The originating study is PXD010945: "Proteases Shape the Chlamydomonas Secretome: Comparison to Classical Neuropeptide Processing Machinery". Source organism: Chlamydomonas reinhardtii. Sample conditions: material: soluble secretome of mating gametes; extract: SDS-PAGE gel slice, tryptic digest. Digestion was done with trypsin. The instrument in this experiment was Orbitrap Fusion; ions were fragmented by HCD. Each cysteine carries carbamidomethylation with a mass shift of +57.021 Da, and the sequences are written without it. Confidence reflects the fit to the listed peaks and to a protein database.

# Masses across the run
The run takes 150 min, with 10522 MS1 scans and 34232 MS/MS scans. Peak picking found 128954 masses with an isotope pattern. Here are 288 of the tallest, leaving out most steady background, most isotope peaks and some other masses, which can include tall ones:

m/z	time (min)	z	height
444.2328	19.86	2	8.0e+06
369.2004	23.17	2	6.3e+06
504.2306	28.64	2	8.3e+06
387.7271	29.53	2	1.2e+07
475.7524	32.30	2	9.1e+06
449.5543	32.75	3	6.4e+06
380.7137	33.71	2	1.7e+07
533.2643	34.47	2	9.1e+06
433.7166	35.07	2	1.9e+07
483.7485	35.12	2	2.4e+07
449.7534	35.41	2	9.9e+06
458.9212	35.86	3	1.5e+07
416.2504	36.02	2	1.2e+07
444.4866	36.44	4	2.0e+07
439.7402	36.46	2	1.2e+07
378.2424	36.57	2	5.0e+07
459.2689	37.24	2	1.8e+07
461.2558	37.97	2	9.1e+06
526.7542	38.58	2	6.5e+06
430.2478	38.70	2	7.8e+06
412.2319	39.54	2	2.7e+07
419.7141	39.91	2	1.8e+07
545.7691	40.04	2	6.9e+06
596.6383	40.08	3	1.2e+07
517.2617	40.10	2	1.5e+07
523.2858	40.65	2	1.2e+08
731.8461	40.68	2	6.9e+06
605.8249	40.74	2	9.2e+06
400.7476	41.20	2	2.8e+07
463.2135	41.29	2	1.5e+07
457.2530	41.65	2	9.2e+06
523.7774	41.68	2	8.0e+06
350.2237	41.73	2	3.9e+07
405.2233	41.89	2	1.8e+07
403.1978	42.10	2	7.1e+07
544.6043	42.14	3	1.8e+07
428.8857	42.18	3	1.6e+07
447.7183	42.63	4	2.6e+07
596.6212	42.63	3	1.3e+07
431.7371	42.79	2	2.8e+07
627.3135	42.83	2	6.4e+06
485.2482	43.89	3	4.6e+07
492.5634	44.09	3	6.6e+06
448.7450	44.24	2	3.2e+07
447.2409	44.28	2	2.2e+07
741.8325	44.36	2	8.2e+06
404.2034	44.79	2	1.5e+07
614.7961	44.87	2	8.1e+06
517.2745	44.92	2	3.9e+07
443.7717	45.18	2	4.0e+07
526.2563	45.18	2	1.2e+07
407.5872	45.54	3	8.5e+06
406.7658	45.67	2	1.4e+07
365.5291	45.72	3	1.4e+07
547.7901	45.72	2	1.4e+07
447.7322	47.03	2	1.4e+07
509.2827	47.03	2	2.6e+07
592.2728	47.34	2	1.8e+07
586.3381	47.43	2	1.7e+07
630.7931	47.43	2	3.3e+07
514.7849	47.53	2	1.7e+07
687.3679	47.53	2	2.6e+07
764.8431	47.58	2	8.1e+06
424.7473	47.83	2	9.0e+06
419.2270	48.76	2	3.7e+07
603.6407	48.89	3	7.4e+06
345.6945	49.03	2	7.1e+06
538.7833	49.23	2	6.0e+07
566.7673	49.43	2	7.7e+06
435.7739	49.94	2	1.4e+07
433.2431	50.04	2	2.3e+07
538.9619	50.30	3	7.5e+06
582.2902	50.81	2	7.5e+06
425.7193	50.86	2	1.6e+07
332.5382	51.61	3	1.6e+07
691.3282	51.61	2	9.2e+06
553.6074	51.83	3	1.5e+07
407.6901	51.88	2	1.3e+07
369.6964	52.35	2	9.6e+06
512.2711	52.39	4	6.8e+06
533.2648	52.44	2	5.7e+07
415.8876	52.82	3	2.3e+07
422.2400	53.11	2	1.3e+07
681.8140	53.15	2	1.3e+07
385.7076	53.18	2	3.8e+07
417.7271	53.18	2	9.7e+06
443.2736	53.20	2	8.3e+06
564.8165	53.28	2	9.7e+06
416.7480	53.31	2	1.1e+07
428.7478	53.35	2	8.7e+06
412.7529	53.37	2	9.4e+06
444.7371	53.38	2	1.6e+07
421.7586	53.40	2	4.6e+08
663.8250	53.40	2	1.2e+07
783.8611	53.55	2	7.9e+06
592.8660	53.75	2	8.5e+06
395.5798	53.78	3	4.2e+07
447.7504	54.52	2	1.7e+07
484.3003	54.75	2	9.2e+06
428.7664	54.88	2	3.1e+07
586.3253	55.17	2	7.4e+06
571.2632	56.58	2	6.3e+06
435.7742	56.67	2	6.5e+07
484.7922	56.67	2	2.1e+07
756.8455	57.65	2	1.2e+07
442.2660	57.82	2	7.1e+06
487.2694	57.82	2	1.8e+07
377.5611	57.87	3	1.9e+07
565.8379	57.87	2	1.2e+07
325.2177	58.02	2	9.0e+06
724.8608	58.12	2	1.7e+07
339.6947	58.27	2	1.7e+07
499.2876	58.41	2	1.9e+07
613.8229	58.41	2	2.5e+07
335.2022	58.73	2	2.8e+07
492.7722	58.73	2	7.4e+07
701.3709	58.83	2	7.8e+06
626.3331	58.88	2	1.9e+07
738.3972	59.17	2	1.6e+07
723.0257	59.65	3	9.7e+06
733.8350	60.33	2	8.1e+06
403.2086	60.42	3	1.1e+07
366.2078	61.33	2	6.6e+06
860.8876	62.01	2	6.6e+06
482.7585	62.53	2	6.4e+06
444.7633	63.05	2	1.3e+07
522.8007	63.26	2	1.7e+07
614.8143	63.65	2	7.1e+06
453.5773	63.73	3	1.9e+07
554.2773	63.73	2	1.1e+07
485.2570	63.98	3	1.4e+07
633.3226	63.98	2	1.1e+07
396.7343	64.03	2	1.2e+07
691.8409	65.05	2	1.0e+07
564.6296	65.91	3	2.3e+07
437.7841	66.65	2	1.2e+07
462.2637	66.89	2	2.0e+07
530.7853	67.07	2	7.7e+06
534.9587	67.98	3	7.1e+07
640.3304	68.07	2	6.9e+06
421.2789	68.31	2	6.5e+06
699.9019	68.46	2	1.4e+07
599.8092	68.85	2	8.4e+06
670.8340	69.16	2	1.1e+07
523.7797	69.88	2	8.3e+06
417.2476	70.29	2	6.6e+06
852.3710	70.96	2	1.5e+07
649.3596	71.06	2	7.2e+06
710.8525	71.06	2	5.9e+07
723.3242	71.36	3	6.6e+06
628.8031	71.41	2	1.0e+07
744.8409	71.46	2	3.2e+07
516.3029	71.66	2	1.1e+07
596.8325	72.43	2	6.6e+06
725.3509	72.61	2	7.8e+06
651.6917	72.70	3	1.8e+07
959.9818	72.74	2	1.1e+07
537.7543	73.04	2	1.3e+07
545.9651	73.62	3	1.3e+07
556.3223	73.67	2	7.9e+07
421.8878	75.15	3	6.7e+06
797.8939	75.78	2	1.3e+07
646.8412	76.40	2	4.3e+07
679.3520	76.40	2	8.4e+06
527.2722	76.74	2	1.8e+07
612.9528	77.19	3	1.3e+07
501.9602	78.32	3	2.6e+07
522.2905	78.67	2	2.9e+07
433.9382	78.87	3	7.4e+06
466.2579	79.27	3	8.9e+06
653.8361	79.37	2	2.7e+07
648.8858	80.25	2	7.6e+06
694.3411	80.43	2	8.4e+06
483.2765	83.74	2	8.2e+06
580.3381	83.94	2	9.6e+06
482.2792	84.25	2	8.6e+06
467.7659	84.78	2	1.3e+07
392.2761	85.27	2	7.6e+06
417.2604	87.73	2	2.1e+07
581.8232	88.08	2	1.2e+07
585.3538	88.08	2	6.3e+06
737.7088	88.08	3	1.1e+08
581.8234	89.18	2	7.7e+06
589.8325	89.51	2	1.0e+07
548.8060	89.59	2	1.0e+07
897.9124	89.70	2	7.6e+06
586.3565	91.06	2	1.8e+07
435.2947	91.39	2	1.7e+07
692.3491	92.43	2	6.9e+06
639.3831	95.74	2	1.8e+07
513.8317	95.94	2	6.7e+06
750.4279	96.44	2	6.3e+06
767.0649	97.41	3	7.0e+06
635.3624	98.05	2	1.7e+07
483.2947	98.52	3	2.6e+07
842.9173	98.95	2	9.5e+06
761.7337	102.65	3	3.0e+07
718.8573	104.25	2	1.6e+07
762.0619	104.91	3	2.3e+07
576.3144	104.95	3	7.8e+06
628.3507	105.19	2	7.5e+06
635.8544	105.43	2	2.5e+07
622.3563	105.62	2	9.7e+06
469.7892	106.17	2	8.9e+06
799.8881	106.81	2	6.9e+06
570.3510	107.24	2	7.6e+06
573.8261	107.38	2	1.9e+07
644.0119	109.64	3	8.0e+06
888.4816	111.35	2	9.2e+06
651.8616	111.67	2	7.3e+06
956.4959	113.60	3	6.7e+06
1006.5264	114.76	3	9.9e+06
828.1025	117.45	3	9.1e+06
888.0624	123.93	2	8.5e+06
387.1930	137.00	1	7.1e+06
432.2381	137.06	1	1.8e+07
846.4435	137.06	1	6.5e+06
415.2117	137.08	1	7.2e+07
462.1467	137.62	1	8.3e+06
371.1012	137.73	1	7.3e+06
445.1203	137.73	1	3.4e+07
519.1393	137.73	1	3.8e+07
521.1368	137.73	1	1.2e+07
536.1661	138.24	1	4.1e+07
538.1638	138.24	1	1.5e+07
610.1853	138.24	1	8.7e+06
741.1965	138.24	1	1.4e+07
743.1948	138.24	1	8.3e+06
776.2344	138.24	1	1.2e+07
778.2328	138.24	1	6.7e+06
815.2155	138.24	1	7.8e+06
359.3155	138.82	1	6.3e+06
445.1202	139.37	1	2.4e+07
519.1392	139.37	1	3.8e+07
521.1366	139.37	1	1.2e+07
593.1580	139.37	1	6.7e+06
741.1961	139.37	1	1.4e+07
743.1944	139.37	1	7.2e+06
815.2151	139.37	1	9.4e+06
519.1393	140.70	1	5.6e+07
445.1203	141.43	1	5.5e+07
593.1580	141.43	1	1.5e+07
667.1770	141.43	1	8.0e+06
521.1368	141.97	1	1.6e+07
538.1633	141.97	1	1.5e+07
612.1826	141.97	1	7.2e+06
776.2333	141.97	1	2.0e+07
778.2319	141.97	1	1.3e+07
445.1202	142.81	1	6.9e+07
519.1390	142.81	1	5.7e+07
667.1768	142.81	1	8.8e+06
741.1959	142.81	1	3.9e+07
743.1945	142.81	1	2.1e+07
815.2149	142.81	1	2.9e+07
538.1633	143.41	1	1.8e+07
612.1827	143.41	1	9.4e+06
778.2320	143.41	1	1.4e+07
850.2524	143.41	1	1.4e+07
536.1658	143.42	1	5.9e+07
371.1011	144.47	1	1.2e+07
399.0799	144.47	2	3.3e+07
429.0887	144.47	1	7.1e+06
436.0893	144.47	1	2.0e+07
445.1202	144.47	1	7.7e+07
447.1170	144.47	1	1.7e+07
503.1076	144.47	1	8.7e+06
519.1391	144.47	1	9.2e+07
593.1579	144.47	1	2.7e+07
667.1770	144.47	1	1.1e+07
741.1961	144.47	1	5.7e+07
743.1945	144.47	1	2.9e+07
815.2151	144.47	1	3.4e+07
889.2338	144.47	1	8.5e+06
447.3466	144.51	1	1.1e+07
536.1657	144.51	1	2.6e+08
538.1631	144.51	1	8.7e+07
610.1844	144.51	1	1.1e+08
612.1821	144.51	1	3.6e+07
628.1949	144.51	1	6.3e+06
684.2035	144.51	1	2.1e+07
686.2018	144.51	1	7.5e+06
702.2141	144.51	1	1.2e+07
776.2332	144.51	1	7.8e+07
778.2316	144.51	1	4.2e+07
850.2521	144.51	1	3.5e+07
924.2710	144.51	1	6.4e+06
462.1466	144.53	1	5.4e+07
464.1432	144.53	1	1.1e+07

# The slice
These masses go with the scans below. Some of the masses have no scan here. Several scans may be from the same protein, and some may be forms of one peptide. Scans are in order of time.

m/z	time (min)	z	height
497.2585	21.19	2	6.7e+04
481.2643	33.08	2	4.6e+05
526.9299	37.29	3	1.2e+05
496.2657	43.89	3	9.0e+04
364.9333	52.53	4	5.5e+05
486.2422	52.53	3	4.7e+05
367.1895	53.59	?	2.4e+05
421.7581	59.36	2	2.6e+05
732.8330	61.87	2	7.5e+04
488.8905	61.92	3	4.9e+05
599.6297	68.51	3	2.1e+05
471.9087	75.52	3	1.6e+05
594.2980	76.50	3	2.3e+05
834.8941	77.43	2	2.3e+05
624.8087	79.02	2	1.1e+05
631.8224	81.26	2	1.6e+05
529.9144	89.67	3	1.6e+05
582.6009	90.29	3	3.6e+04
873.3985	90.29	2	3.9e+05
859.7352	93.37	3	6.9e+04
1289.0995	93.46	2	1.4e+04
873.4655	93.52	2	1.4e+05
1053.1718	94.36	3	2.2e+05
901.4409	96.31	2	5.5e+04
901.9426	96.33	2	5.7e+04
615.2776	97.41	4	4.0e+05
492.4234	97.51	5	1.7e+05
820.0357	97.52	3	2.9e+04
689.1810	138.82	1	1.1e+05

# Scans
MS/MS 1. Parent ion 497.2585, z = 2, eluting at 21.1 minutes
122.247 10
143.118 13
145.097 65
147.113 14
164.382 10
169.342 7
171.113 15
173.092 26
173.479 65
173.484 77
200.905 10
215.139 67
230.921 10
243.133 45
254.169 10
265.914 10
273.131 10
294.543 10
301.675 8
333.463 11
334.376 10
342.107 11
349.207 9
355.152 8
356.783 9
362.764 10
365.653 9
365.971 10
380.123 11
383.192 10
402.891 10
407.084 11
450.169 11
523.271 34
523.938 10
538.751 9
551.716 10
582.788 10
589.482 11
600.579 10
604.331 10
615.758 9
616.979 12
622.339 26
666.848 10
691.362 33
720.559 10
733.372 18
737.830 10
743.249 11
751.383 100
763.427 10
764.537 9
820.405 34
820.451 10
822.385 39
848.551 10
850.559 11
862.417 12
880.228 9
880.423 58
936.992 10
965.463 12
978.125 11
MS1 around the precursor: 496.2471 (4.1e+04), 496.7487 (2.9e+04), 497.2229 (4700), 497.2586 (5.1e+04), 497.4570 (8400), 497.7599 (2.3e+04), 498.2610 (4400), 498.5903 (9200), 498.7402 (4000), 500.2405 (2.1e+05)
Call: IEEVSSTTK
Posterior probability: 0.99
Ions assigned:
| m/z | ion |
|---|---|
| 751.38 | y7 |
| 215.14 | a2 |
| 880.42 | y8 |
| 243.13 | b2 |
| 523.27 | y5 |
| 622.34 | y6 |
| 733.37 | y7-18 |
| 147.11 | y1 |
| 862.42 | y8-18 |
| 604.33 | y6-18 |
| 349.21 | y3 |

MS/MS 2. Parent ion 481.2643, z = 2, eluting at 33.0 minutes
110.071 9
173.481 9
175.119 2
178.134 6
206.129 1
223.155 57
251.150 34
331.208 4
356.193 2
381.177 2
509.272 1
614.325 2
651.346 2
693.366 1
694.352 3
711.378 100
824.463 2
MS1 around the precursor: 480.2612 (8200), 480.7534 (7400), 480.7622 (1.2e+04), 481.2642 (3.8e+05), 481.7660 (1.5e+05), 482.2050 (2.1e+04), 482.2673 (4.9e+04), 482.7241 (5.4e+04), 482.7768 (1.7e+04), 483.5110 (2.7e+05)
Call: HIPGPEGVR
Posterior probability: 0.99
Ions assigned:
| m/z | ion |
|---|---|
| 711.38 | y7 |
| 223.16 | a2 |
| 251.15 | b2 |
| 110.07 | immonium H |
| 331.21 | y3 |
| 694.35 | y7-17 |
| 175.12 | y1 |
| 356.19 | y7(2+) |
| 824.46 | y8 |
| 614.33 | y6 |
| 381.18 | PGPE internal |
| 693.37 | y7-18 |

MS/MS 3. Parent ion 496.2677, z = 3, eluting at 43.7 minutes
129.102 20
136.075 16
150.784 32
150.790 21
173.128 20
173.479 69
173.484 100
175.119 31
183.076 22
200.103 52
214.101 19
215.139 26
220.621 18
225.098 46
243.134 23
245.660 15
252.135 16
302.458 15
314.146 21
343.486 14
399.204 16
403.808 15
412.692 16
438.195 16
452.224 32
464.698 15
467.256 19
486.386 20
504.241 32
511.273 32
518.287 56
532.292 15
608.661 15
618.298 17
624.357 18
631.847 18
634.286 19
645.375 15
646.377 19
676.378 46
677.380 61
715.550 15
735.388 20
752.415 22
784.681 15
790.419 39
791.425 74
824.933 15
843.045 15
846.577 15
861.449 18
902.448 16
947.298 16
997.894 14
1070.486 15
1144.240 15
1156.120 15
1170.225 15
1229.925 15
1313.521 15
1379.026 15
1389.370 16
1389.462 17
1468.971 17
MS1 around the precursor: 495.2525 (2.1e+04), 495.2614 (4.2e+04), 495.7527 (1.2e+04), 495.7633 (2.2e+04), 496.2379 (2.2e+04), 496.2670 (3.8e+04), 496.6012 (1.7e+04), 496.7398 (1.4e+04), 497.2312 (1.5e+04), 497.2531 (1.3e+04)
Call: SHGAVPSVQLAHAGR
Posterior probability: 0.99
Ions assigned:
| m/z | ion |
|---|---|
| 518.29 | y10(2+) |
| 225.10 | b2 |
| 452.22 | b5 |
| 511.27 | y5 |
| 175.12 | y1 |
| 752.42 | y7 |
| 467.26 | y14(3+) |
| 220.62 | y4(2+) |
| 624.36 | y6 |
| 631.85 | y13(2+) |
| 618.30 | b7-18 |

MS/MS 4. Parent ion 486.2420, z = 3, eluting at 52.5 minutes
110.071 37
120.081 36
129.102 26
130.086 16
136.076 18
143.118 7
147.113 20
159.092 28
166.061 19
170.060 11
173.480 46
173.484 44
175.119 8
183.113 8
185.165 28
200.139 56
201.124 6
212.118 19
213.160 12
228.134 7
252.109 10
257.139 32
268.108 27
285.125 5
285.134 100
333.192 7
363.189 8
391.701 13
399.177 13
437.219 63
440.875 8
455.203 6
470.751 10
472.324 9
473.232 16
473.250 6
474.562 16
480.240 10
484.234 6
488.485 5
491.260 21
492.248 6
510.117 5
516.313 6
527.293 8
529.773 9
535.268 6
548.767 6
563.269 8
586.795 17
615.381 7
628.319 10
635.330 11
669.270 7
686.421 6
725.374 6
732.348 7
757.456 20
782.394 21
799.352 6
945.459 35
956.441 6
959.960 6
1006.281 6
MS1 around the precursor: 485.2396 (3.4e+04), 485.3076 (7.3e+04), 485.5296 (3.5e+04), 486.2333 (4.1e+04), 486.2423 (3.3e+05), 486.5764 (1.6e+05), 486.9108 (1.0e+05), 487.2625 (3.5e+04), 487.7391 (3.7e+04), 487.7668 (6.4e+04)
Call: FHNIYGPHGTWK
Posterior probability: 0.99
Ions assigned:
| m/z | ion |
|---|---|
| 285.13 | b2 |
| 437.22 | y11(3+) |
| 200.14 | NI-28 internal |
| 110.07 | immonium H |
| 120.08 | immonium F |
| 945.46 | y8 |
| 257.14 | a2 |
| 159.09 | immonium W |
| 129.10 | y1-18 |
| 491.26 | y4 |
| 782.39 | y7 |
| 147.11 | y1 |
| 136.08 | immonium Y |
| 586.80 | y10(2+) |
| 130.09 | y1-17 |
| 473.23 | y8(2+) |
| 399.18 | b3 |
| 391.70 | y7(2+) |
| 628.32 | y5 |
| 480.24 | prec-18(3+) |
| 252.11 | HN internal |
| 529.77 | y9(2+) |
| 363.19 | y6(2+) |
| 732.35 | b6 |
| 333.19 | y2 |
| 228.13 | NI internal |
| 455.20 | YGPH internal |
| 473.25 | y4-18 |
| 725.37 | y6 |

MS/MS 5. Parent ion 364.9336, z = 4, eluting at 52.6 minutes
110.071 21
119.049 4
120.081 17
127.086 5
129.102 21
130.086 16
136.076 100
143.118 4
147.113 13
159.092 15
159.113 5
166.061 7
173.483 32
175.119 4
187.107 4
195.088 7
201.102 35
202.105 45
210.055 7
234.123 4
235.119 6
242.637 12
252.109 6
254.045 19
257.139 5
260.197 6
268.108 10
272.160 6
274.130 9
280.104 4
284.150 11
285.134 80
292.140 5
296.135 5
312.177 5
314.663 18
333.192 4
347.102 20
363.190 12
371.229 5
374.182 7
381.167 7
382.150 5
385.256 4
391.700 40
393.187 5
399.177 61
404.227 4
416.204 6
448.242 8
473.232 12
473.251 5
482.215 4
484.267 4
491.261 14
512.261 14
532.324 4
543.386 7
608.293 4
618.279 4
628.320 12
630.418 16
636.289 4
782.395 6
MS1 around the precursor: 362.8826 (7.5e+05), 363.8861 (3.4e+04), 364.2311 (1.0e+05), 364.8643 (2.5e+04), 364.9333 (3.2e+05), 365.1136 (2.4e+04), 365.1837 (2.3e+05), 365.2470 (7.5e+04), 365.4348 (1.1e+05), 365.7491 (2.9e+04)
The same neutral mass as scan 4, at another charge and at about the same time. The peaks in common include that scan's y1, y2, y4, y5, y6(2+), y7, y7(2+) and y8(2+).
Call: FHNIYGPHGTWK
Posterior probability: 0.99
Ions assigned:
| m/z | ion |
|---|---|
| 136.08 | immonium Y |
| 285.13 | b2 |
| 399.18 | b3 |
| 391.70 | y7(2+) |
| 110.07 | immonium H |
| 129.10 | y1-18 |
| 314.66 | y5(2+) |
| 120.08 | immonium F |
| 130.09 | y1-17 |
| 159.09 | immonium W |
| 491.26 | y4 |
| 512.26 | b4 |
| 147.11 | y1 |
| 628.32 | y5 |
| 473.23 | y8(2+) |
| 363.19 | y6(2+) |
| 195.09 | HG internal |
| 381.17 | b3-18 |
| 782.40 | y7 |
| 235.12 | PH internal |
| 252.11 | HN internal |
| 382.15 | b3-17 |
| 257.14 | a2 |
| 296.14 | HGT internal |
| 292.14 | GPH internal |
| 393.19 | PHGT internal |
| 473.25 | y4-18 |
| 333.19 | y2 |
| 484.27 | a4 |
| 482.22 | HGTW internal |

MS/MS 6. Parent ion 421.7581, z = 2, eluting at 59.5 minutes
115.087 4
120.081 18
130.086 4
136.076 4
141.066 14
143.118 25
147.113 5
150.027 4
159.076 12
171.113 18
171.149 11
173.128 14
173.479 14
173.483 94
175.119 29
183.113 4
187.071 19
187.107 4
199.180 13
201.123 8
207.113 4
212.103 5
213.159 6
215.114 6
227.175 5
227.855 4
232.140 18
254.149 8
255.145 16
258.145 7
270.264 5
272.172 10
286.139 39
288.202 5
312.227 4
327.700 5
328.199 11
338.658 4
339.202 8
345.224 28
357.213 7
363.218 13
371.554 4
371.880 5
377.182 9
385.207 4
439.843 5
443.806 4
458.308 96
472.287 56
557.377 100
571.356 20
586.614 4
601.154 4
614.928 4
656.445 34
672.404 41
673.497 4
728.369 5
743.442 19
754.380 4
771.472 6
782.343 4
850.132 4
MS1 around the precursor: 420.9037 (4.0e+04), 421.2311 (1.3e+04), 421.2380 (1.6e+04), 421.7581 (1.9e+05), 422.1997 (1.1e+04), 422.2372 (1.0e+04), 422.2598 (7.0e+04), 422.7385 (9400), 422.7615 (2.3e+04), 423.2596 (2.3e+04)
Call: ADVVLIGR
Posterior probability: 0.99
Ions assigned:
| m/z | ion |
|---|---|
| 557.38 | y5 |
| 458.31 | y4 |
| 286.14 | b3 |
| 656.45 | y6 |
| 175.12 | y1 |
| 345.22 | y3 |
| 143.12 | IG-28 internal |
| 187.07 | b2 |
| 171.11 | IG internal |
| 232.14 | y2 |
| 199.18 | LI-28 internal |
| 159.08 | a2 |
| 328.20 | y3-17 |
| 357.21 | a4 |
| 258.15 | a3 |
| 215.11 | y2-17 |
| 213.16 | VL internal |
| 771.47 | y7 |
| 227.18 | LI internal |
| 385.21 | b4 |
| 312.23 | VVL internal |

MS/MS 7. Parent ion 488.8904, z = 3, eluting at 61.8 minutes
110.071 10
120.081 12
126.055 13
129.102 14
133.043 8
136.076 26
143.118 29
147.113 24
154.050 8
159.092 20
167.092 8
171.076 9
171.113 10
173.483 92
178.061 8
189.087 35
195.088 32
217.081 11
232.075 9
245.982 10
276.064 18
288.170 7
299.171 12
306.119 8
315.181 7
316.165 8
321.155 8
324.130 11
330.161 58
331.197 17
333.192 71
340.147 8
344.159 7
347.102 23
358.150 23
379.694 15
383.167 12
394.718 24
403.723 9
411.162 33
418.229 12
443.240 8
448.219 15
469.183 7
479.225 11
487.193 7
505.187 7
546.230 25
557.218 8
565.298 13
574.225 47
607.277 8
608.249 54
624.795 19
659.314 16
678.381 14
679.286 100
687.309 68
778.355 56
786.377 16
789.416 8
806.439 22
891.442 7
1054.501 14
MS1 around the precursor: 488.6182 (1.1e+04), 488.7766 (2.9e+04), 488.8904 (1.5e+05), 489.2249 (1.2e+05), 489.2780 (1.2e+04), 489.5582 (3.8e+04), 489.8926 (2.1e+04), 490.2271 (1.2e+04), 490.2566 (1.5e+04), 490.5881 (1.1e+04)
Call: SEGHYIVACDWK
Posterior probability: 0.99
Ions assigned:
| m/z | ion |
|---|---|
| 679.29 | y5 |
| 333.19 | y2 |
| 687.31 | b6 |
| 778.36 | y6 |
| 608.25 | y4 |
| 574.23 | b5 |
| 189.09 | a2 |
| 411.16 | b4 |
| 195.09 | GH internal |
| 143.12 | VA-28 internal |
| 136.08 | immonium Y |
| 546.23 | a5 |
| 147.11 | y1 |
| 358.15 | GHY internal |
| 347.10 | ACD internal |
| 159.09 | immonium W |
| 624.80 | y10(2+) |
| 276.06 | CD internal |
| 659.31 | a6 |
| 786.38 | b7 |
| 448.22 | y3 |
| 129.10 | y1-18 |
| 1054.50 | y8 |
| 383.17 | a4 |
| 217.08 | b2 |
| 324.13 | EGH internal |
| 110.07 | immonium H |
| 171.11 | VA internal |
| 232.08 | AC internal |
| 340.15 | y5(2+) |
| 316.17 | y2-17 |
| 167.09 | GH-28 internal |
| 133.04 | immonium C(cam) |
| 306.12 | EGH-18 internal |
| 315.18 | y2-18 |
| 344.16 | b6(2+) |
| 487.19 | EGHY internal |
| 891.44 | y7 |

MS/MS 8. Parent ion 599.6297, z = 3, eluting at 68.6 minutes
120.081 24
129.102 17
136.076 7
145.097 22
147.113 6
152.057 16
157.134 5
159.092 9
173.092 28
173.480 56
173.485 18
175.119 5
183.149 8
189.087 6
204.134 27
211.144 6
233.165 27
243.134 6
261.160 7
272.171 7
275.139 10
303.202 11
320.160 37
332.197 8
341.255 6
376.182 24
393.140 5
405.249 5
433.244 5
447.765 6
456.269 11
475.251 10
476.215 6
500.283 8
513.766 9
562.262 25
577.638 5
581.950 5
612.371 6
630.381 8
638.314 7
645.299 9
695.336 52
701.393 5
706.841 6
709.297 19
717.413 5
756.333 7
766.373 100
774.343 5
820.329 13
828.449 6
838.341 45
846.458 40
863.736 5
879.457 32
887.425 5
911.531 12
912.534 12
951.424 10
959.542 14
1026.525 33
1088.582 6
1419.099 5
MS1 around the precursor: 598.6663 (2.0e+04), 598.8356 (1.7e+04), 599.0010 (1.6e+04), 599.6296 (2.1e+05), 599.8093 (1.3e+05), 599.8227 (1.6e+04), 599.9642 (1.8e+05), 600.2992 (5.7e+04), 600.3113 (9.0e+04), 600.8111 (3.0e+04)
Call: KVLTSTSEIEM[+15.9949]WGDGK
Posterior probability: 0.99
Ions assigned:
| m/z | ion |
|---|---|
| 838.34 | y7 |
| 846.46 | b8 |
| 204.13 | y2 |
| 562.26 | y5 |
| 376.18 | y4 |
| 709.30 | y6 |
| 129.10 | y1-18 |
| 959.54 | b9 |
| 820.33 | y7-18 |
| 951.42 | y8 |
| 159.09 | immonium W |
| 645.30 | y6-64 |
| 630.38 | b6 |
| 211.14 | b2-17 |
| 1088.58 | b10 |
| 828.45 | b8-18 |
| 147.11 | y1 |
| 476.22 | y8(2+) |
| 341.26 | b3 |
| 612.37 | b6-18 |
| 887.43 | y8-64 |
| 774.34 | y7-64 |
| 717.41 | b7 |
Probably mixed in: TAFIAGYGDVGK (2+, m/z 599.81): b2 173.09, y3 303.20, b3 320.16, b4 433.24, y5 475.25, y6 638.31, y7 695.34, y8 766.37, y9 879.46, y10 1026.53

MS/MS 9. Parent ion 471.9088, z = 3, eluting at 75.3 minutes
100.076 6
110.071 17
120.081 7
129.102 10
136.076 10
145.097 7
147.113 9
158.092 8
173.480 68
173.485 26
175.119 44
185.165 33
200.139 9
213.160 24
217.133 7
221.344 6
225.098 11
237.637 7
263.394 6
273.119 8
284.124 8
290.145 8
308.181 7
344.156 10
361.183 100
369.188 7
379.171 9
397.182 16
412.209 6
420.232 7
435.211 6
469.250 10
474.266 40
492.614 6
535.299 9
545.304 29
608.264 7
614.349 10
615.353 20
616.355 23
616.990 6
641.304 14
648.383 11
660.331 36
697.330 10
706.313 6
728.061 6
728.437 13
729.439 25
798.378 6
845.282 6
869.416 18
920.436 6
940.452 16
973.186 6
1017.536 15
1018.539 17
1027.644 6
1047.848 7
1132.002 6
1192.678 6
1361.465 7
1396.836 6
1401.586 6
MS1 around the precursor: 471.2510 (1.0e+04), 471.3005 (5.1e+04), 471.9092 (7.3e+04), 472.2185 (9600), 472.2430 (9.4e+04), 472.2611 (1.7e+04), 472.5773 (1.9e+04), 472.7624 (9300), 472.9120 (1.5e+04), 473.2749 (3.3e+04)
Call: ATSHPFLDAIADR
Posterior probability: 0.99
Ions assigned:
| m/z | ion |
|---|---|
| 361.18 | y3 |
| 175.12 | y1 |
| 474.27 | y4 |
| 660.33 | y6 |
| 545.30 | y5 |
| 869.42 | b8 |
| 110.07 | immonium H |
| 1018.54 | y9+i |
| 397.18 | b4 |
| 940.45 | b9 |
| 1017.54 | y9 |
| 641.30 | b6 |
| 225.10 | SH internal |
| 344.16 | y3-17 |
| 379.17 | b4-18 |
| 290.15 | y2 |
| 158.09 | y1-17 |
| 273.12 | y2-17 |
| 237.64 | y4(2+) |
| 369.19 | a4 |
| 120.08 | immonium F |
| 145.10 | a2 |
| 435.21 | b8(2+) |

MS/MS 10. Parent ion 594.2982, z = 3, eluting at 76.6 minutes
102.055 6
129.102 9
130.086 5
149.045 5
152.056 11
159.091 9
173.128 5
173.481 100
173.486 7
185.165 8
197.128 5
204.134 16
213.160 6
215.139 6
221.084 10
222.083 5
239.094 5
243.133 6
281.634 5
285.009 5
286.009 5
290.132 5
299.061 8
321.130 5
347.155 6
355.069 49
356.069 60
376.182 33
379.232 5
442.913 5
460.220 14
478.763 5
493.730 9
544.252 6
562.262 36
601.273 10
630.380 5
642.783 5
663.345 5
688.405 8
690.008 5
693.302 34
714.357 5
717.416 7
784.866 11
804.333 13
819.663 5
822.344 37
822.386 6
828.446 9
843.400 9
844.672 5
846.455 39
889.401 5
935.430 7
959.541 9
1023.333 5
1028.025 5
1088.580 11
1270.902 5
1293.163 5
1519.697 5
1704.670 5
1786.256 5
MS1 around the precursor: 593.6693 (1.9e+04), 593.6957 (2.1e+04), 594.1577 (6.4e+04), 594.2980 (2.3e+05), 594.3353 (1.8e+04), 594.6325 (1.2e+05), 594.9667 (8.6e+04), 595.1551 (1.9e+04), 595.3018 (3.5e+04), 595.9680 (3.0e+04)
Against scan 8, this peptide measures about 15.99 Da lighter. The peaks in common include that scan's b6, b7, b8, b9, b10, y2, y4 and y5. Shifted by that mass: that scan's y6 to 693.30, y7 to 822.34, y8 to 935.43.
Call: KVLTSTSEIEMWGDGK
Posterior probability: 0.99
Ions assigned:
| m/z | ion |
|---|---|
| 846.46 | b8 |
| 822.34 | y7 |
| 562.26 | y5 |
| 693.30 | y6 |
| 376.18 | y4 |
| 204.13 | y2 |
| 804.33 | y7-18 |
| 1088.58 | b10 |
| 159.09 | immonium W |
| 129.10 | y1-18 |
| 828.45 | b8-18 |
| 959.54 | b9 |
| 935.43 | y8 |
| 717.42 | b7 |
| 102.06 | immonium E |
| 544.25 | y5-18 |
| 347.16 | y6(2+) |
| 290.13 | TST internal |
| 630.38 | b6 |
| 281.63 | y5(2+) |
| 130.09 | y1-17 |

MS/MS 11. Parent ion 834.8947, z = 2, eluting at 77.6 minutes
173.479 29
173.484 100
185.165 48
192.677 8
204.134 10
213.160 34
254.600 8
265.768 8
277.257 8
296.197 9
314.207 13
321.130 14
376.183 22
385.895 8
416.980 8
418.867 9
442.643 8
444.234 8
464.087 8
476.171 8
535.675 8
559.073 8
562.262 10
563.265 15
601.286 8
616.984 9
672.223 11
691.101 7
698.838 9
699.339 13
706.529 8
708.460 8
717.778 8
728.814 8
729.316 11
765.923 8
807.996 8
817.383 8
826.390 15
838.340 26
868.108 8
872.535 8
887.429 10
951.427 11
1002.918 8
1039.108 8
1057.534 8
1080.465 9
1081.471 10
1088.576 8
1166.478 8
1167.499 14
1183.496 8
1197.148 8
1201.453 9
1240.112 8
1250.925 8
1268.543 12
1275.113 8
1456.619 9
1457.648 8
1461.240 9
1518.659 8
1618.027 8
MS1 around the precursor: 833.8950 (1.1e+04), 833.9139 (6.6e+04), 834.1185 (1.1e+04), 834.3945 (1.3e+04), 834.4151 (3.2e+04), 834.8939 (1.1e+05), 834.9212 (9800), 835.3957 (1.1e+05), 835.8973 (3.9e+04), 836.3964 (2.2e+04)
Against scan 8, the neutral mass is about 128.09 Da lighter. Recurring here: that scan's y2, y4, y5, y7 and y8. Shifted by that mass: scan 8's b3 to 213.16 (b2 here).
Call: VLTSTSEIEM[+15.9949]WGDGK
Posterior probability: 0.99
Ions assigned:
| m/z | ion |
|---|---|
| 185.17 | a2 |
| 213.16 | b2 |
| 838.34 | y7 |
| 376.18 | y4 |
| 1167.50 | y10 |
| 314.21 | b3 |
| 1268.54 | y11 |
| 729.32 | y13(2+)+i |
| 951.43 | y8 |
| 562.26 | y5 |
| 1081.47 | y9+i |
| 204.13 | y2 |
| 887.43 | y8-64 |
| 1456.62 | y13 |
| 1080.47 | y9 |
| 296.20 | b3-18 |
| 728.81 | y13(2+) |

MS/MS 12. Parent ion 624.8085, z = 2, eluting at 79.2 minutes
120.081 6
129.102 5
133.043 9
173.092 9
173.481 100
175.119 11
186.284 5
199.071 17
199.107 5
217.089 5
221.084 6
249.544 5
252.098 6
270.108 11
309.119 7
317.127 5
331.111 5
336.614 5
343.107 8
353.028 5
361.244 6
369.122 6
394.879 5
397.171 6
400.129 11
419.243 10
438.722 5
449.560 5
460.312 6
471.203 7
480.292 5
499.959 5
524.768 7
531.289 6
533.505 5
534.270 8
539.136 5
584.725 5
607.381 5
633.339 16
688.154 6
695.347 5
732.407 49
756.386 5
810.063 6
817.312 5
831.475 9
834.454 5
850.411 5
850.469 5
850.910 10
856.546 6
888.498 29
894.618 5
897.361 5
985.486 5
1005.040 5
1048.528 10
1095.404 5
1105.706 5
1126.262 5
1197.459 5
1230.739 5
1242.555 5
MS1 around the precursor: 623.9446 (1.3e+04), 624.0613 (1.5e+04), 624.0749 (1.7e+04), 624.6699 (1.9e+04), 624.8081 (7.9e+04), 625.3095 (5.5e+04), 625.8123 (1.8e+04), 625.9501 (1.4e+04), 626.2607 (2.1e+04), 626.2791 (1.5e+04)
Call: EACGVVVDMIR
Posterior probability: 0.99
Ions assigned:
| m/z | ion |
|---|---|
| 732.41 | y6 |
| 888.50 | y8 |
| 633.34 | y5 |
| 400.13 | b4-18 |
| 175.12 | y1 |
| 419.24 | y3 |
| 1048.53 | y9 |
| 133.04 | immonium C(cam) |
| 173.09 | a2 |
| 831.48 | y7 |
| 343.11 | b3-18 |
| 534.27 | y4 |
| 524.77 | y9(2+) |
| 317.13 | CGV internal |

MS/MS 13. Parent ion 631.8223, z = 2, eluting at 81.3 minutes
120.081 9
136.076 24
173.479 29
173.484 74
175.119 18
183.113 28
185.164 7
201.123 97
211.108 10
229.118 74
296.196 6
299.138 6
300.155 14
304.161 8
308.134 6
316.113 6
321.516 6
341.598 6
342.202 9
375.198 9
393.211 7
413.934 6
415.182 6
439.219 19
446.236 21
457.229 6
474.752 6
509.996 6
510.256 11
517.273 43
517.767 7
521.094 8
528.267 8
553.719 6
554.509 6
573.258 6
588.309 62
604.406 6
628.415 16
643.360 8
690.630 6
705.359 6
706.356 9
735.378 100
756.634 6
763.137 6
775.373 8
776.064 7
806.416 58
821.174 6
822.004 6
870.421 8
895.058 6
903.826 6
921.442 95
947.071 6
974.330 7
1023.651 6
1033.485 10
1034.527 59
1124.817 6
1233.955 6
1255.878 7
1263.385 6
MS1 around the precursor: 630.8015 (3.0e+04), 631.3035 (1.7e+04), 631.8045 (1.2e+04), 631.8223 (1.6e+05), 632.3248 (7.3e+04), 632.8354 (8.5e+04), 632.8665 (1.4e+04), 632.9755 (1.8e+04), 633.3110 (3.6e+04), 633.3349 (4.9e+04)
Call: EVIDAFAAAAER
Posterior probability: 0.99
Ions assigned:
| m/z | ion |
|---|---|
| 735.38 | y7 |
| 201.12 | a2 |
| 921.44 | y9 |
| 229.12 | b2 |
| 588.31 | y6 |
| 1034.53 | y10 |
| 806.42 | y8 |
| 517.27 | y5 |
| 446.24 | y4 |
| 439.22 | b4-18 |
| 175.12 | y1 |
| 300.16 | IDA internal |
| 510.26 | b5-18 |
| 211.11 | b2-18 |
| 120.08 | immonium F |
| 375.20 | y3 |
| 342.20 | b3 |
| 528.27 | b5 |
| 304.16 | y2 |
| 517.77 | y10(2+) |
| 457.23 | b4 |

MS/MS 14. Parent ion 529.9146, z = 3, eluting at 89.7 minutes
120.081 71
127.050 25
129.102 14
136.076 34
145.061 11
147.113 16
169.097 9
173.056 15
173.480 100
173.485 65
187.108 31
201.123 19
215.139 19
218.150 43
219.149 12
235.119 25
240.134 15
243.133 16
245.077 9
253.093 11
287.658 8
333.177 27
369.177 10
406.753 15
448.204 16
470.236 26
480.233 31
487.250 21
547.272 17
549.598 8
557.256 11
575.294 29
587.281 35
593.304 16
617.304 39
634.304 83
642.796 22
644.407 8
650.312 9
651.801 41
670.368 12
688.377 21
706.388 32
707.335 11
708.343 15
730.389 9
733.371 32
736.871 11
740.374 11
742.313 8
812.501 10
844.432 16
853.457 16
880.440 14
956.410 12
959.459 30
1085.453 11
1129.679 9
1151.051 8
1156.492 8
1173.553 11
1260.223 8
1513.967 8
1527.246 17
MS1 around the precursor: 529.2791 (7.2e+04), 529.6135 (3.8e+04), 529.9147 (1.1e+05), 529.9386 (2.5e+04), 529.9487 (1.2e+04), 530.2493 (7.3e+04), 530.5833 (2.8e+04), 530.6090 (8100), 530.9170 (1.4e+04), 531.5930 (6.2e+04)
Call: GDLEDVDNLFHDAK
Posterior probability: 0.99
Ions assigned:
| m/z | ion |
|---|---|
| 120.08 | immonium F |
| 218.15 | y2 |
| 651.80 | y11(2+) |
| 617.30 | y5 |
| 587.28 | y10(2+) |
| 480.23 | y8(2+) |
| 959.46 | y8 |
| 333.18 | y3 |
| 470.24 | y4 |
| 642.80 | y11-18(2+) |
| 201.12 | y2-17 |
| 844.43 | y7 |
| 147.11 | y1 |
| 708.34 | y12(2+) |
| 173.06 | b2 |
| 129.10 | y1-18 |
| 1173.55 | y10 |
| 145.06 | a2 |
| 730.39 | y6 |

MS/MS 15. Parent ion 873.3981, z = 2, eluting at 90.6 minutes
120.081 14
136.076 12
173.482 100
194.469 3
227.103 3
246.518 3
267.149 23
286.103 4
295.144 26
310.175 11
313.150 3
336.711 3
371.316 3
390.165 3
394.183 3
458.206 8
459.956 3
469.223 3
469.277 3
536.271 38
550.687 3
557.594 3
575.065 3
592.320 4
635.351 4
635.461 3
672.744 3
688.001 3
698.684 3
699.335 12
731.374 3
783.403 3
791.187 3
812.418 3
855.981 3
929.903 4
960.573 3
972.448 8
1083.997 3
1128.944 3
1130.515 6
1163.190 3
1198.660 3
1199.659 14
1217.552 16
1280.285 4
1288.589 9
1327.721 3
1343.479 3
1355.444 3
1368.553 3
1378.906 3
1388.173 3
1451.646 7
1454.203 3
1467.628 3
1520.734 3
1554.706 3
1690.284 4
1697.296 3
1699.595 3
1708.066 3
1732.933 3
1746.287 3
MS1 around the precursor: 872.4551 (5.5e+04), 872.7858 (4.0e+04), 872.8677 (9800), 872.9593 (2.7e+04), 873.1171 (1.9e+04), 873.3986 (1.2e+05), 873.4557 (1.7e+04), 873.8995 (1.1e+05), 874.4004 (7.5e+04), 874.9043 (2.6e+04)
Call: FFYASSACIYPEYK
Posterior probability: 0.99
Ions assigned:
| m/z | ion |
|---|---|
| 536.27 | y4 |
| 295.14 | b2 |
| 267.15 | a2 |
| 1217.55 | y10 |
| 120.08 | immonium F |
| 699.34 | y5 |
| 136.08 | immonium Y |
| 310.18 | y2 |
| 1288.59 | y11 |
| 458.21 | b3 |
| 972.45 | y7 |
| 1451.65 | y12 |
| 1130.52 | y9 |
| 390.17 | YPE internal |
| 812.42 | y6 |
| 227.10 | PE internal |

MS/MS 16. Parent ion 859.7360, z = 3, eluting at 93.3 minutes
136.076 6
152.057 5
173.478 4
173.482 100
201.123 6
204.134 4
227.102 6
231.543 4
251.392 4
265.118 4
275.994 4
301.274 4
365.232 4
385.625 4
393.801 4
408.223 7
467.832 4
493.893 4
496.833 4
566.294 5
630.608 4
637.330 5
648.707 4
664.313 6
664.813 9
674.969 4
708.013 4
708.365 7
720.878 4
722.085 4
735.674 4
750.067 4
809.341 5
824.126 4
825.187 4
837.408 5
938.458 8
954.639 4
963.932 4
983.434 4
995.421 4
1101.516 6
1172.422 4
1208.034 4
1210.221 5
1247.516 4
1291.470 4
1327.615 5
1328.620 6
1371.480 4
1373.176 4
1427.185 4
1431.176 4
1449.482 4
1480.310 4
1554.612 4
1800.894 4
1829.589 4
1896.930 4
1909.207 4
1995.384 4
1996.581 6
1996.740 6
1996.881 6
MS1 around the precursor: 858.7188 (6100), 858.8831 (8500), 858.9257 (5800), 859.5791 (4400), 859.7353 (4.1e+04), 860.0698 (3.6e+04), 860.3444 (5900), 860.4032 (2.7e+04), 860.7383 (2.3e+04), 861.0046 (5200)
Call: EVYEGEVTELTPEYTEAAGTGFGK
Posterior probability: 0.90
Ions assigned:
| m/z | ion |
|---|---|
| 664.81 | y13(2+)+i |
| 938.46 | y10 |
| 708.37 | y8 |
| 408.22 | y4 |
| 1328.62 | y13+i |
| 201.12 | a2 |
| 136.08 | immonium Y |
| 664.31 | y13(2+) |
| 1101.52 | y11 |
| 637.33 | y7 |
| 1327.62 | y13 |
| 566.29 | y6 |
| 837.41 | y9 |
| 204.13 | y2 |

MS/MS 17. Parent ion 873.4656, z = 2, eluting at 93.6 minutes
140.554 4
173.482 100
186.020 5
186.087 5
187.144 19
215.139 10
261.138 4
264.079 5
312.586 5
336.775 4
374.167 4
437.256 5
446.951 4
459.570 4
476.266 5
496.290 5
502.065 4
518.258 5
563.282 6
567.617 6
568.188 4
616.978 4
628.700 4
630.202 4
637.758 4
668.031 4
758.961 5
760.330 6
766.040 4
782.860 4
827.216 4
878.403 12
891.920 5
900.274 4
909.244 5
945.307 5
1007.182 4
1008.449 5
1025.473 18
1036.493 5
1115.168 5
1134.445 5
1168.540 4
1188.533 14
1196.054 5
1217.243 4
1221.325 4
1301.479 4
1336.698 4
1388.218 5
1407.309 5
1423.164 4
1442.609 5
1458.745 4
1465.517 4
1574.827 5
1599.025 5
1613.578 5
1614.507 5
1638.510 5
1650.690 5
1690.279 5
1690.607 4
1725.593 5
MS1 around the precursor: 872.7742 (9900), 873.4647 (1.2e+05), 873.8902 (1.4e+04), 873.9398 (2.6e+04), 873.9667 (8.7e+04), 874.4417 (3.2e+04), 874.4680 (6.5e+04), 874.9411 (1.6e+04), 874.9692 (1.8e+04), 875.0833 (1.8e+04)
Call: none found

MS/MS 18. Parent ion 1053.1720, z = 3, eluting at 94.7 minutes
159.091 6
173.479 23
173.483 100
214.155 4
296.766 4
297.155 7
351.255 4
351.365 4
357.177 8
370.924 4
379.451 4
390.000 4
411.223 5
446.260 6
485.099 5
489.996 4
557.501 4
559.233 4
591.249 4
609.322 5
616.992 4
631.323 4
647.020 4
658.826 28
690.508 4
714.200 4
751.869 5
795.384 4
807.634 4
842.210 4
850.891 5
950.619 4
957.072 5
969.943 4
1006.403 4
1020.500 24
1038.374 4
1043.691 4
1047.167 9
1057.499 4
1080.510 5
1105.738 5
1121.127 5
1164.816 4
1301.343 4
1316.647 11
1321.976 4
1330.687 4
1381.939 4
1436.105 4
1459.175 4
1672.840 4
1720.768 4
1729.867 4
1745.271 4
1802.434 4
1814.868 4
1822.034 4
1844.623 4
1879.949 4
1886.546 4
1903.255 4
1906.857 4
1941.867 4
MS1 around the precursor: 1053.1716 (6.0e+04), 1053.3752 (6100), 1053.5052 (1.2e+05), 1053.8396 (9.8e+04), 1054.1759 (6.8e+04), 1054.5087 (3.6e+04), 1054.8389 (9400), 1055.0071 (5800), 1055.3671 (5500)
Call: QLDVEVEGGGLKEDDAWPAQPQDAYGLEK
Posterior probability: 0.90
Ions assigned:
| m/z | ion |
|---|---|
| 658.83 | y12(2+) |
| 1020.50 | y9 |
| 1316.65 | y12 |
| 1047.17 | prec-18(3+) |
| 357.18 | b3 |
| 297.16 | PAQ internal |
| 446.26 | y4 |
| 159.09 | immonium W |
| 751.87 | y13(2+) |
| 1080.51 | b11-17 |
| 609.32 | y5 |
| 795.38 | y7 |
| 214.16 | a2 |

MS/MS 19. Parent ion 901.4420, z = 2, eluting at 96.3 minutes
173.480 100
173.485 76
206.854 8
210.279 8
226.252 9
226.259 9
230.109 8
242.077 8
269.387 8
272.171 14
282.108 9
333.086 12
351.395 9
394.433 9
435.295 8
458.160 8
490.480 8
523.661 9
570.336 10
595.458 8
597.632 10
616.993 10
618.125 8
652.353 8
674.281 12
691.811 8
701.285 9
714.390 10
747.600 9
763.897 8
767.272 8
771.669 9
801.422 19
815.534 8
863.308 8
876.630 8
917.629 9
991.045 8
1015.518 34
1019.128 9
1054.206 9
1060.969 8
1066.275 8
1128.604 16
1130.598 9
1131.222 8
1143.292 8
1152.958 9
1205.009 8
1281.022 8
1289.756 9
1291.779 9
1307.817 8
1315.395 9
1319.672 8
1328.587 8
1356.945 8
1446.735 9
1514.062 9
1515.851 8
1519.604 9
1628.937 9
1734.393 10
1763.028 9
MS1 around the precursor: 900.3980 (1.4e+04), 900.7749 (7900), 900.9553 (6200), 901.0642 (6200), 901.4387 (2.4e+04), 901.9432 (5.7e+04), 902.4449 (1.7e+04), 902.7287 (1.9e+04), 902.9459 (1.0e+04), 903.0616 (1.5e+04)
Call: DLGCDLIDVSSGGQLPR
Posterior probability: 0.90
Ions assigned:
| m/z | ion |
|---|---|
| 1015.52 | y10 |
| 801.42 | y8 |
| 1128.60 | y11 |
| 272.17 | y2 |
| 674.28 | b6 |
| 714.39 | y7 |
| 570.34 | y5 |

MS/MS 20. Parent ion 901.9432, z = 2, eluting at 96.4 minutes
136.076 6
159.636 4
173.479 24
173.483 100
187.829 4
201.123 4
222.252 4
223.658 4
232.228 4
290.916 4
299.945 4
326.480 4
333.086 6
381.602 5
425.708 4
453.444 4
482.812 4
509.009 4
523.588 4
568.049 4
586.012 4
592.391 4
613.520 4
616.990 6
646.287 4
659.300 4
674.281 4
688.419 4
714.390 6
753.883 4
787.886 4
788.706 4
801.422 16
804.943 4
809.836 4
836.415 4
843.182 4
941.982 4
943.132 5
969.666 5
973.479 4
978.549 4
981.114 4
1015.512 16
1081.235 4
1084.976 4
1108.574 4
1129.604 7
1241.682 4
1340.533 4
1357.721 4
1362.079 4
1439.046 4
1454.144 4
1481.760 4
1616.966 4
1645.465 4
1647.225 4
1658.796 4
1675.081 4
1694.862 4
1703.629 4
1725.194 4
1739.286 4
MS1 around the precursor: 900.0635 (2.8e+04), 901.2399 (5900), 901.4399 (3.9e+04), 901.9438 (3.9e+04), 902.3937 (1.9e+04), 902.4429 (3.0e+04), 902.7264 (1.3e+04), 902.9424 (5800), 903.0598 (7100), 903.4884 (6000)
Call: DLGCDLIDVSSGGQLPR with an M+1 precursor
Posterior probability: 0.80
Ions assigned:
| m/z | ion |
|---|---|
| 1015.51 | y10 |
| 801.42 | y8 |
| 714.39 | y7 |
| 201.12 | a2 |
| 1241.68 | y12 |
| 646.29 | a6 |
| 674.28 | b6 |

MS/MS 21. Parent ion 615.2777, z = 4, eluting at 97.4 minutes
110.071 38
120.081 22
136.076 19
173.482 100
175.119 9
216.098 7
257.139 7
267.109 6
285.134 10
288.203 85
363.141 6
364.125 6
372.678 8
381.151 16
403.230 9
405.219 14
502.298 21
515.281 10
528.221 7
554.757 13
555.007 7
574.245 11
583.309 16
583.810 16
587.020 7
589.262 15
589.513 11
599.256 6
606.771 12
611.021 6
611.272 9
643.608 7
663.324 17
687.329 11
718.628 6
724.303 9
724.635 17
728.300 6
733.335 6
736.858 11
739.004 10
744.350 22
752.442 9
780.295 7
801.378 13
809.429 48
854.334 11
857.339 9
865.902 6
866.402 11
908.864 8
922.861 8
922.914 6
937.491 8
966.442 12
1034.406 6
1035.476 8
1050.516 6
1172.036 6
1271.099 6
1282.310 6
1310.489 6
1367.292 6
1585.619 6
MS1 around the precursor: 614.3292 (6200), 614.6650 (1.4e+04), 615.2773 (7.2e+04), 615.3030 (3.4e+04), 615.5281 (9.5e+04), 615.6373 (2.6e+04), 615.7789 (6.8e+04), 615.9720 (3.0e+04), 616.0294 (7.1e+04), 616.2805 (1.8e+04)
Call: NEHFAEEEFCHEFHLVDLR
Posterior probability: 0.99
Ions assigned:
| m/z | ion |
|---|---|
| 288.20 | y2 |
| 110.07 | immonium H |
| 120.08 | immonium F |
| 502.30 | y4 |
| 724.64 | b17(3+)+i |
| 663.32 | y10(2+) |
| 583.81 | y9(2+)+i |
| 381.15 | b3 |
| 583.31 | y9(2+) |
| 801.38 | y12(2+) |
| 736.86 | y11(2+) |
| 866.40 | y13(2+)+i |
| 739.00 | y17(3+) |
| 285.13 | HF internal |
| 857.34 | b7 |
| 611.27 | prec-17(4+)+i |
| 724.30 | b17(3+) |
| 403.23 | y3 |
| 175.12 | y1 |
| 752.44 | y6 |
| 528.22 | b4 |
| 257.14 | HF-28 internal |
| 216.10 | a2 |
| 780.30 | b12(2+) |
| 728.30 | b6 |
| 267.11 | EH internal |
| 599.26 | b5 |
| 865.90 | y13(2+) |
| 364.13 | b3-17 |
| 611.02 | prec-17(4+) |
| 363.14 | b3-18 |
Probably mixed in: HSAFMIGYQPQFYVR (3+, m/z 615.30): b5 574.25, b6 687.33, b7 744.35, y6 809.43, y7 937.49, b9 1035.48

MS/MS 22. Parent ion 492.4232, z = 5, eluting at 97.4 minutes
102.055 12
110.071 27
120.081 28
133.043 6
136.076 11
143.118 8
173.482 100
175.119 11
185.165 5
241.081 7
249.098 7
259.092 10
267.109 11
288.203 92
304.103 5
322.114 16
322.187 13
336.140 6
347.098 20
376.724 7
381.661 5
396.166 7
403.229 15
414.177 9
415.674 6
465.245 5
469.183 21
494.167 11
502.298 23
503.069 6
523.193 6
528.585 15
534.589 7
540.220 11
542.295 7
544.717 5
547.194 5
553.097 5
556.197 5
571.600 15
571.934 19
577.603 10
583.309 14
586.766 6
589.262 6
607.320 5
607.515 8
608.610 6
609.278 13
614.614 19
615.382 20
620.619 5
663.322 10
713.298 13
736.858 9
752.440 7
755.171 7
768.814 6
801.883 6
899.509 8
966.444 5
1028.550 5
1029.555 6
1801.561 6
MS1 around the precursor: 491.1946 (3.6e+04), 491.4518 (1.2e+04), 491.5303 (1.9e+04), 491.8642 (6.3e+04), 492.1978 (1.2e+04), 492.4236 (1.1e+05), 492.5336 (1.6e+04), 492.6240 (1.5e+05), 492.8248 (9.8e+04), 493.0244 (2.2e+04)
The same neutral mass as scan 21, in a different charge state and at about the same time. Recurring here: that scan's y1, y2, y3, y4, y6, y9(2+), y10(2+) and y11(2+).
Call: NEHFAEEEFCHEFHLVDLR
Posterior probability: 0.99
Ions assigned:
| m/z | ion |
|---|---|
| 288.20 | y2 |
| 120.08 | immonium F |
| 110.07 | immonium H |
| 502.30 | y4 |
| 615.38 | y5 |
| 403.23 | y3 |
| 583.31 | y9(2+) |
| 102.06 | immonium E |
| 175.12 | y1 |
| 663.32 | y10(2+) |
| 577.60 | y13(3+) |
| 736.86 | y11(2+) |
| 414.18 | EHF internal |
| 899.51 | y7 |
| 396.17 | EHF-18 internal |
| 376.72 | y6(2+) |
| 534.59 | y12(3+) |
| 752.44 | y6 |
| 133.04 | immonium C(cam) |
| 1029.56 | y8+i |
| 1028.55 | y8 |
| 465.25 | HLVD internal |
| 620.62 | y14(3+) |

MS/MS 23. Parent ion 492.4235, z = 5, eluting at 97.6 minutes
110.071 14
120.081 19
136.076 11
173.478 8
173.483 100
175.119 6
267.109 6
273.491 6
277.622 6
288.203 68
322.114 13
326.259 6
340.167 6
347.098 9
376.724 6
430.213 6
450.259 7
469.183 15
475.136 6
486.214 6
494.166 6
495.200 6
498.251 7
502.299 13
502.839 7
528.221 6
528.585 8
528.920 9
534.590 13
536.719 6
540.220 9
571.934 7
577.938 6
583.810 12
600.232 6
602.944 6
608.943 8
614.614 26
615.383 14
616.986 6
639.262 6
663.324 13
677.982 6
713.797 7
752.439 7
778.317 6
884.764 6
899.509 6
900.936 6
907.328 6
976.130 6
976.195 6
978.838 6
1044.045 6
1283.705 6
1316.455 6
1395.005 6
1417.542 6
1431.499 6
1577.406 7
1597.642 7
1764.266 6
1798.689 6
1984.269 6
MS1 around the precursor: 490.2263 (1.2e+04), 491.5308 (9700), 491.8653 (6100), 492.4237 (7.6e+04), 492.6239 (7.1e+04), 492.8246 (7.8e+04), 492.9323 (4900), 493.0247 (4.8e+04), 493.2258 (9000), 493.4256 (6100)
The same neutral mass as scan 21, at another charge and at about the same time. The peaks in common include that scan's b4, y1, y2, y4, y6 and y10(2+).
Call: NEHFAEEEFCHEFHLVDLR
Posterior probability: 0.99
Ions assigned:
| m/z | ion |
|---|---|
| 288.20 | y2 |
| 120.08 | immonium F |
| 110.07 | immonium H |
| 615.38 | y5 |
| 663.32 | y10(2+) |
| 534.59 | y12(3+) |
| 502.30 | y4 |
| 752.44 | y6 |
| 450.26 | y7(2+) |
| 528.22 | b4 |
| 175.12 | y1 |
| 899.51 | y7 |
| 376.72 | y6(2+) |

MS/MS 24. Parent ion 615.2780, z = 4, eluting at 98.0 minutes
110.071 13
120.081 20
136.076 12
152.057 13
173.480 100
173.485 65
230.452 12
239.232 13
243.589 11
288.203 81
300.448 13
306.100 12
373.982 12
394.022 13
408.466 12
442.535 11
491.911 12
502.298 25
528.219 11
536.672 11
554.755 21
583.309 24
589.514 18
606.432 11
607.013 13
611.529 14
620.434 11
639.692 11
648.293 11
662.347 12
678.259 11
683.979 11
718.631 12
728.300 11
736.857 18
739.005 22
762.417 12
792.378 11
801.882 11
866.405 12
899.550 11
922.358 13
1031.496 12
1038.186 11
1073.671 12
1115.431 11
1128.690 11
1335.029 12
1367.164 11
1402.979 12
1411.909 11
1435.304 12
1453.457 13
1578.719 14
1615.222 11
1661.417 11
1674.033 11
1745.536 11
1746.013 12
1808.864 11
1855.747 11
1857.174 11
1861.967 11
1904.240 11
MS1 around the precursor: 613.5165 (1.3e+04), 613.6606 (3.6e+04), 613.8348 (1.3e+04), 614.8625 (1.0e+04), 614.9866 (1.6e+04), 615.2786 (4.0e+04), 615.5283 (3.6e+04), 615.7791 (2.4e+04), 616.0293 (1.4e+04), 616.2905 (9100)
Same precursor as scan 21. The peaks in common include scan 21's b4, b6, y2, y4, y9(2+), y11(2+) and y17(3+).
Call: NEHFAEEEFCHEFHLVDLR
Posterior probability: 0.90
Ions assigned:
| m/z | ion |
|---|---|
| 288.20 | y2 |
| 502.30 | y4 |
| 583.31 | y9(2+) |
| 739.01 | y17(3+) |
| 120.08 | immonium F |
| 736.86 | y11(2+) |
| 110.07 | immonium H |
| 922.36 | b14(2+) |
| 528.22 | b4 |
| 728.30 | b6 |
| 792.38 | y12-18(2+) |

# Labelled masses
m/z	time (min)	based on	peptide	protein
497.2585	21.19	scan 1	IEEVSSTTK	RuvB-like helicase (A8J4W8)
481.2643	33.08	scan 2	HIPGPEGVR	NAD-dependent epimerase/dehydratase domain-containing protein (A8HPS2)
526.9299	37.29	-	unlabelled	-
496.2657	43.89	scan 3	SHGAVPSVQLAHAGR	NADH:flavin oxidoreductase/NADH oxidase N-terminal domain-containing protein (A0A2K3E7Z6)
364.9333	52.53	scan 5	FHNIYGPHGTWK	NAD-dependent epimerase/dehydratase domain-containing protein (A8HPS2)
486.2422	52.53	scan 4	FHNIYGPHGTWK	NAD-dependent epimerase/dehydratase domain-containing protein (A8HPS2)
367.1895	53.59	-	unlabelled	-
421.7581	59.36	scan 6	ADVVLIGR	NADH:flavin oxidoreductase/NADH oxidase N-terminal domain-containing protein (A0A2K3E7Z6)
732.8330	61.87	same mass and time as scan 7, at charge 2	SEGHYIVACDWK	NAD-dependent epimerase/dehydratase domain-containing protein (A8HPS2)
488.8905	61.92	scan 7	SEGHYIVACDWK	NAD-dependent epimerase/dehydratase domain-containing protein (A8HPS2)
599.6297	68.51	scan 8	KVLTSTSEIEM[+15.9949]WGDGK	NAD-dependent epimerase/dehydratase domain-containing protein (A8HPS2)
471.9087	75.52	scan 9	ATSHPFLDAIADR	Thiaminase-2/PQQC domain-containing protein (A0A2K3DFF7)
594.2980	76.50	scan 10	KVLTSTSEIEMWGDGK	NAD-dependent epimerase/dehydratase domain-containing protein (A8HPS2)
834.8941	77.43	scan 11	VLTSTSEIEM[+15.9949]WGDGK	NAD-dependent epimerase/dehydratase domain-containing protein (A8HPS2)
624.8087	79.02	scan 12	EACGVVVDMIR	RuvB-like helicase (A8J4W8)
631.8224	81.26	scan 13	EVIDAFAAAAER	NADH:flavin oxidoreductase/NADH oxidase N-terminal domain-containing protein (A0A2K3E7Z6)
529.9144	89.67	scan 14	GDLEDVDNLFHDAK	RuvB-like helicase (A8J4W8)
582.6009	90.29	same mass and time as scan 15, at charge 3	FFYASSACIYPEYK	NAD-dependent epimerase/dehydratase domain-containing protein (A8HPS2)
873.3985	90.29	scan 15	FFYASSACIYPEYK	NAD-dependent epimerase/dehydratase domain-containing protein (A8HPS2)
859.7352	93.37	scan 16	EVYEGEVTELTPEYTEAAGTGFGK	RuvB-like helicase (A8J4W8)
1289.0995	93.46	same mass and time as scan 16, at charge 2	EVYEGEVTELTPEYTEAAGTGFGK	RuvB-like helicase (A8J4W8)
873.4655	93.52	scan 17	unlabelled	-
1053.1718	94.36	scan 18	QLDVEVEGGGLKEDDAWPAQPQDAYGLEK	NAD-dependent epimerase/dehydratase domain-containing protein (A8HPS2)
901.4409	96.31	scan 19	DLGCDLIDVSSGGQLPR	NADH:flavin oxidoreductase/NADH oxidase N-terminal domain-containing protein (A0A2K3E7Z6)
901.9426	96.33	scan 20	DLGCDLIDVSSGGQLPR with an M+1 precursor (uncertain)	NADH:flavin oxidoreductase/NADH oxidase N-terminal domain-containing protein (A0A2K3E7Z6), if the peptide is right
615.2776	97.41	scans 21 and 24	NEHFAEEEFCHEFHLVDLR	NAD-dependent epimerase/dehydratase domain-containing protein (A8HPS2)
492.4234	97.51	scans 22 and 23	NEHFAEEEFCHEFHLVDLR	NAD-dependent epimerase/dehydratase domain-containing protein (A8HPS2)
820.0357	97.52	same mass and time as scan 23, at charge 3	NEHFAEEEFCHEFHLVDLR	NAD-dependent epimerase/dehydratase domain-containing protein (A8HPS2)
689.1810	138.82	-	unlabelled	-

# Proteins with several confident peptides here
- Scans 1, 12, 14 and 16: 4 peptides of RuvB-like helicase (CHLRE_09g414050v5, A8J4W8). These scans cover residues 3-11, 47-57, 129-152 and 427-440 of its 455 residues.
- Scans 2, 4, 5, 7, 8, 10, 11, 15, 18, 21, 22, 23 and 24: 8 peptides of NAD-dependent epimerase/dehydratase domain-containing protein (CHLRE_01g019250v5, A8HPS2). These scans cover residues 51-62, 64-82, 140-182, 205-216, 229-244 and 300-308 of its 384 residues.
- Scans 3, 6, 13 and 19: 4 peptides of NADH:flavin oxidoreductase/NADH oxidase N-terminal domain-containing protein (CHLRE_01g050150v5, A0A2K3E7Z6). These scans cover residues 137-151, 201-212, 306-322 and 368-375 of its 410 residues. Scan 20 may belong here too.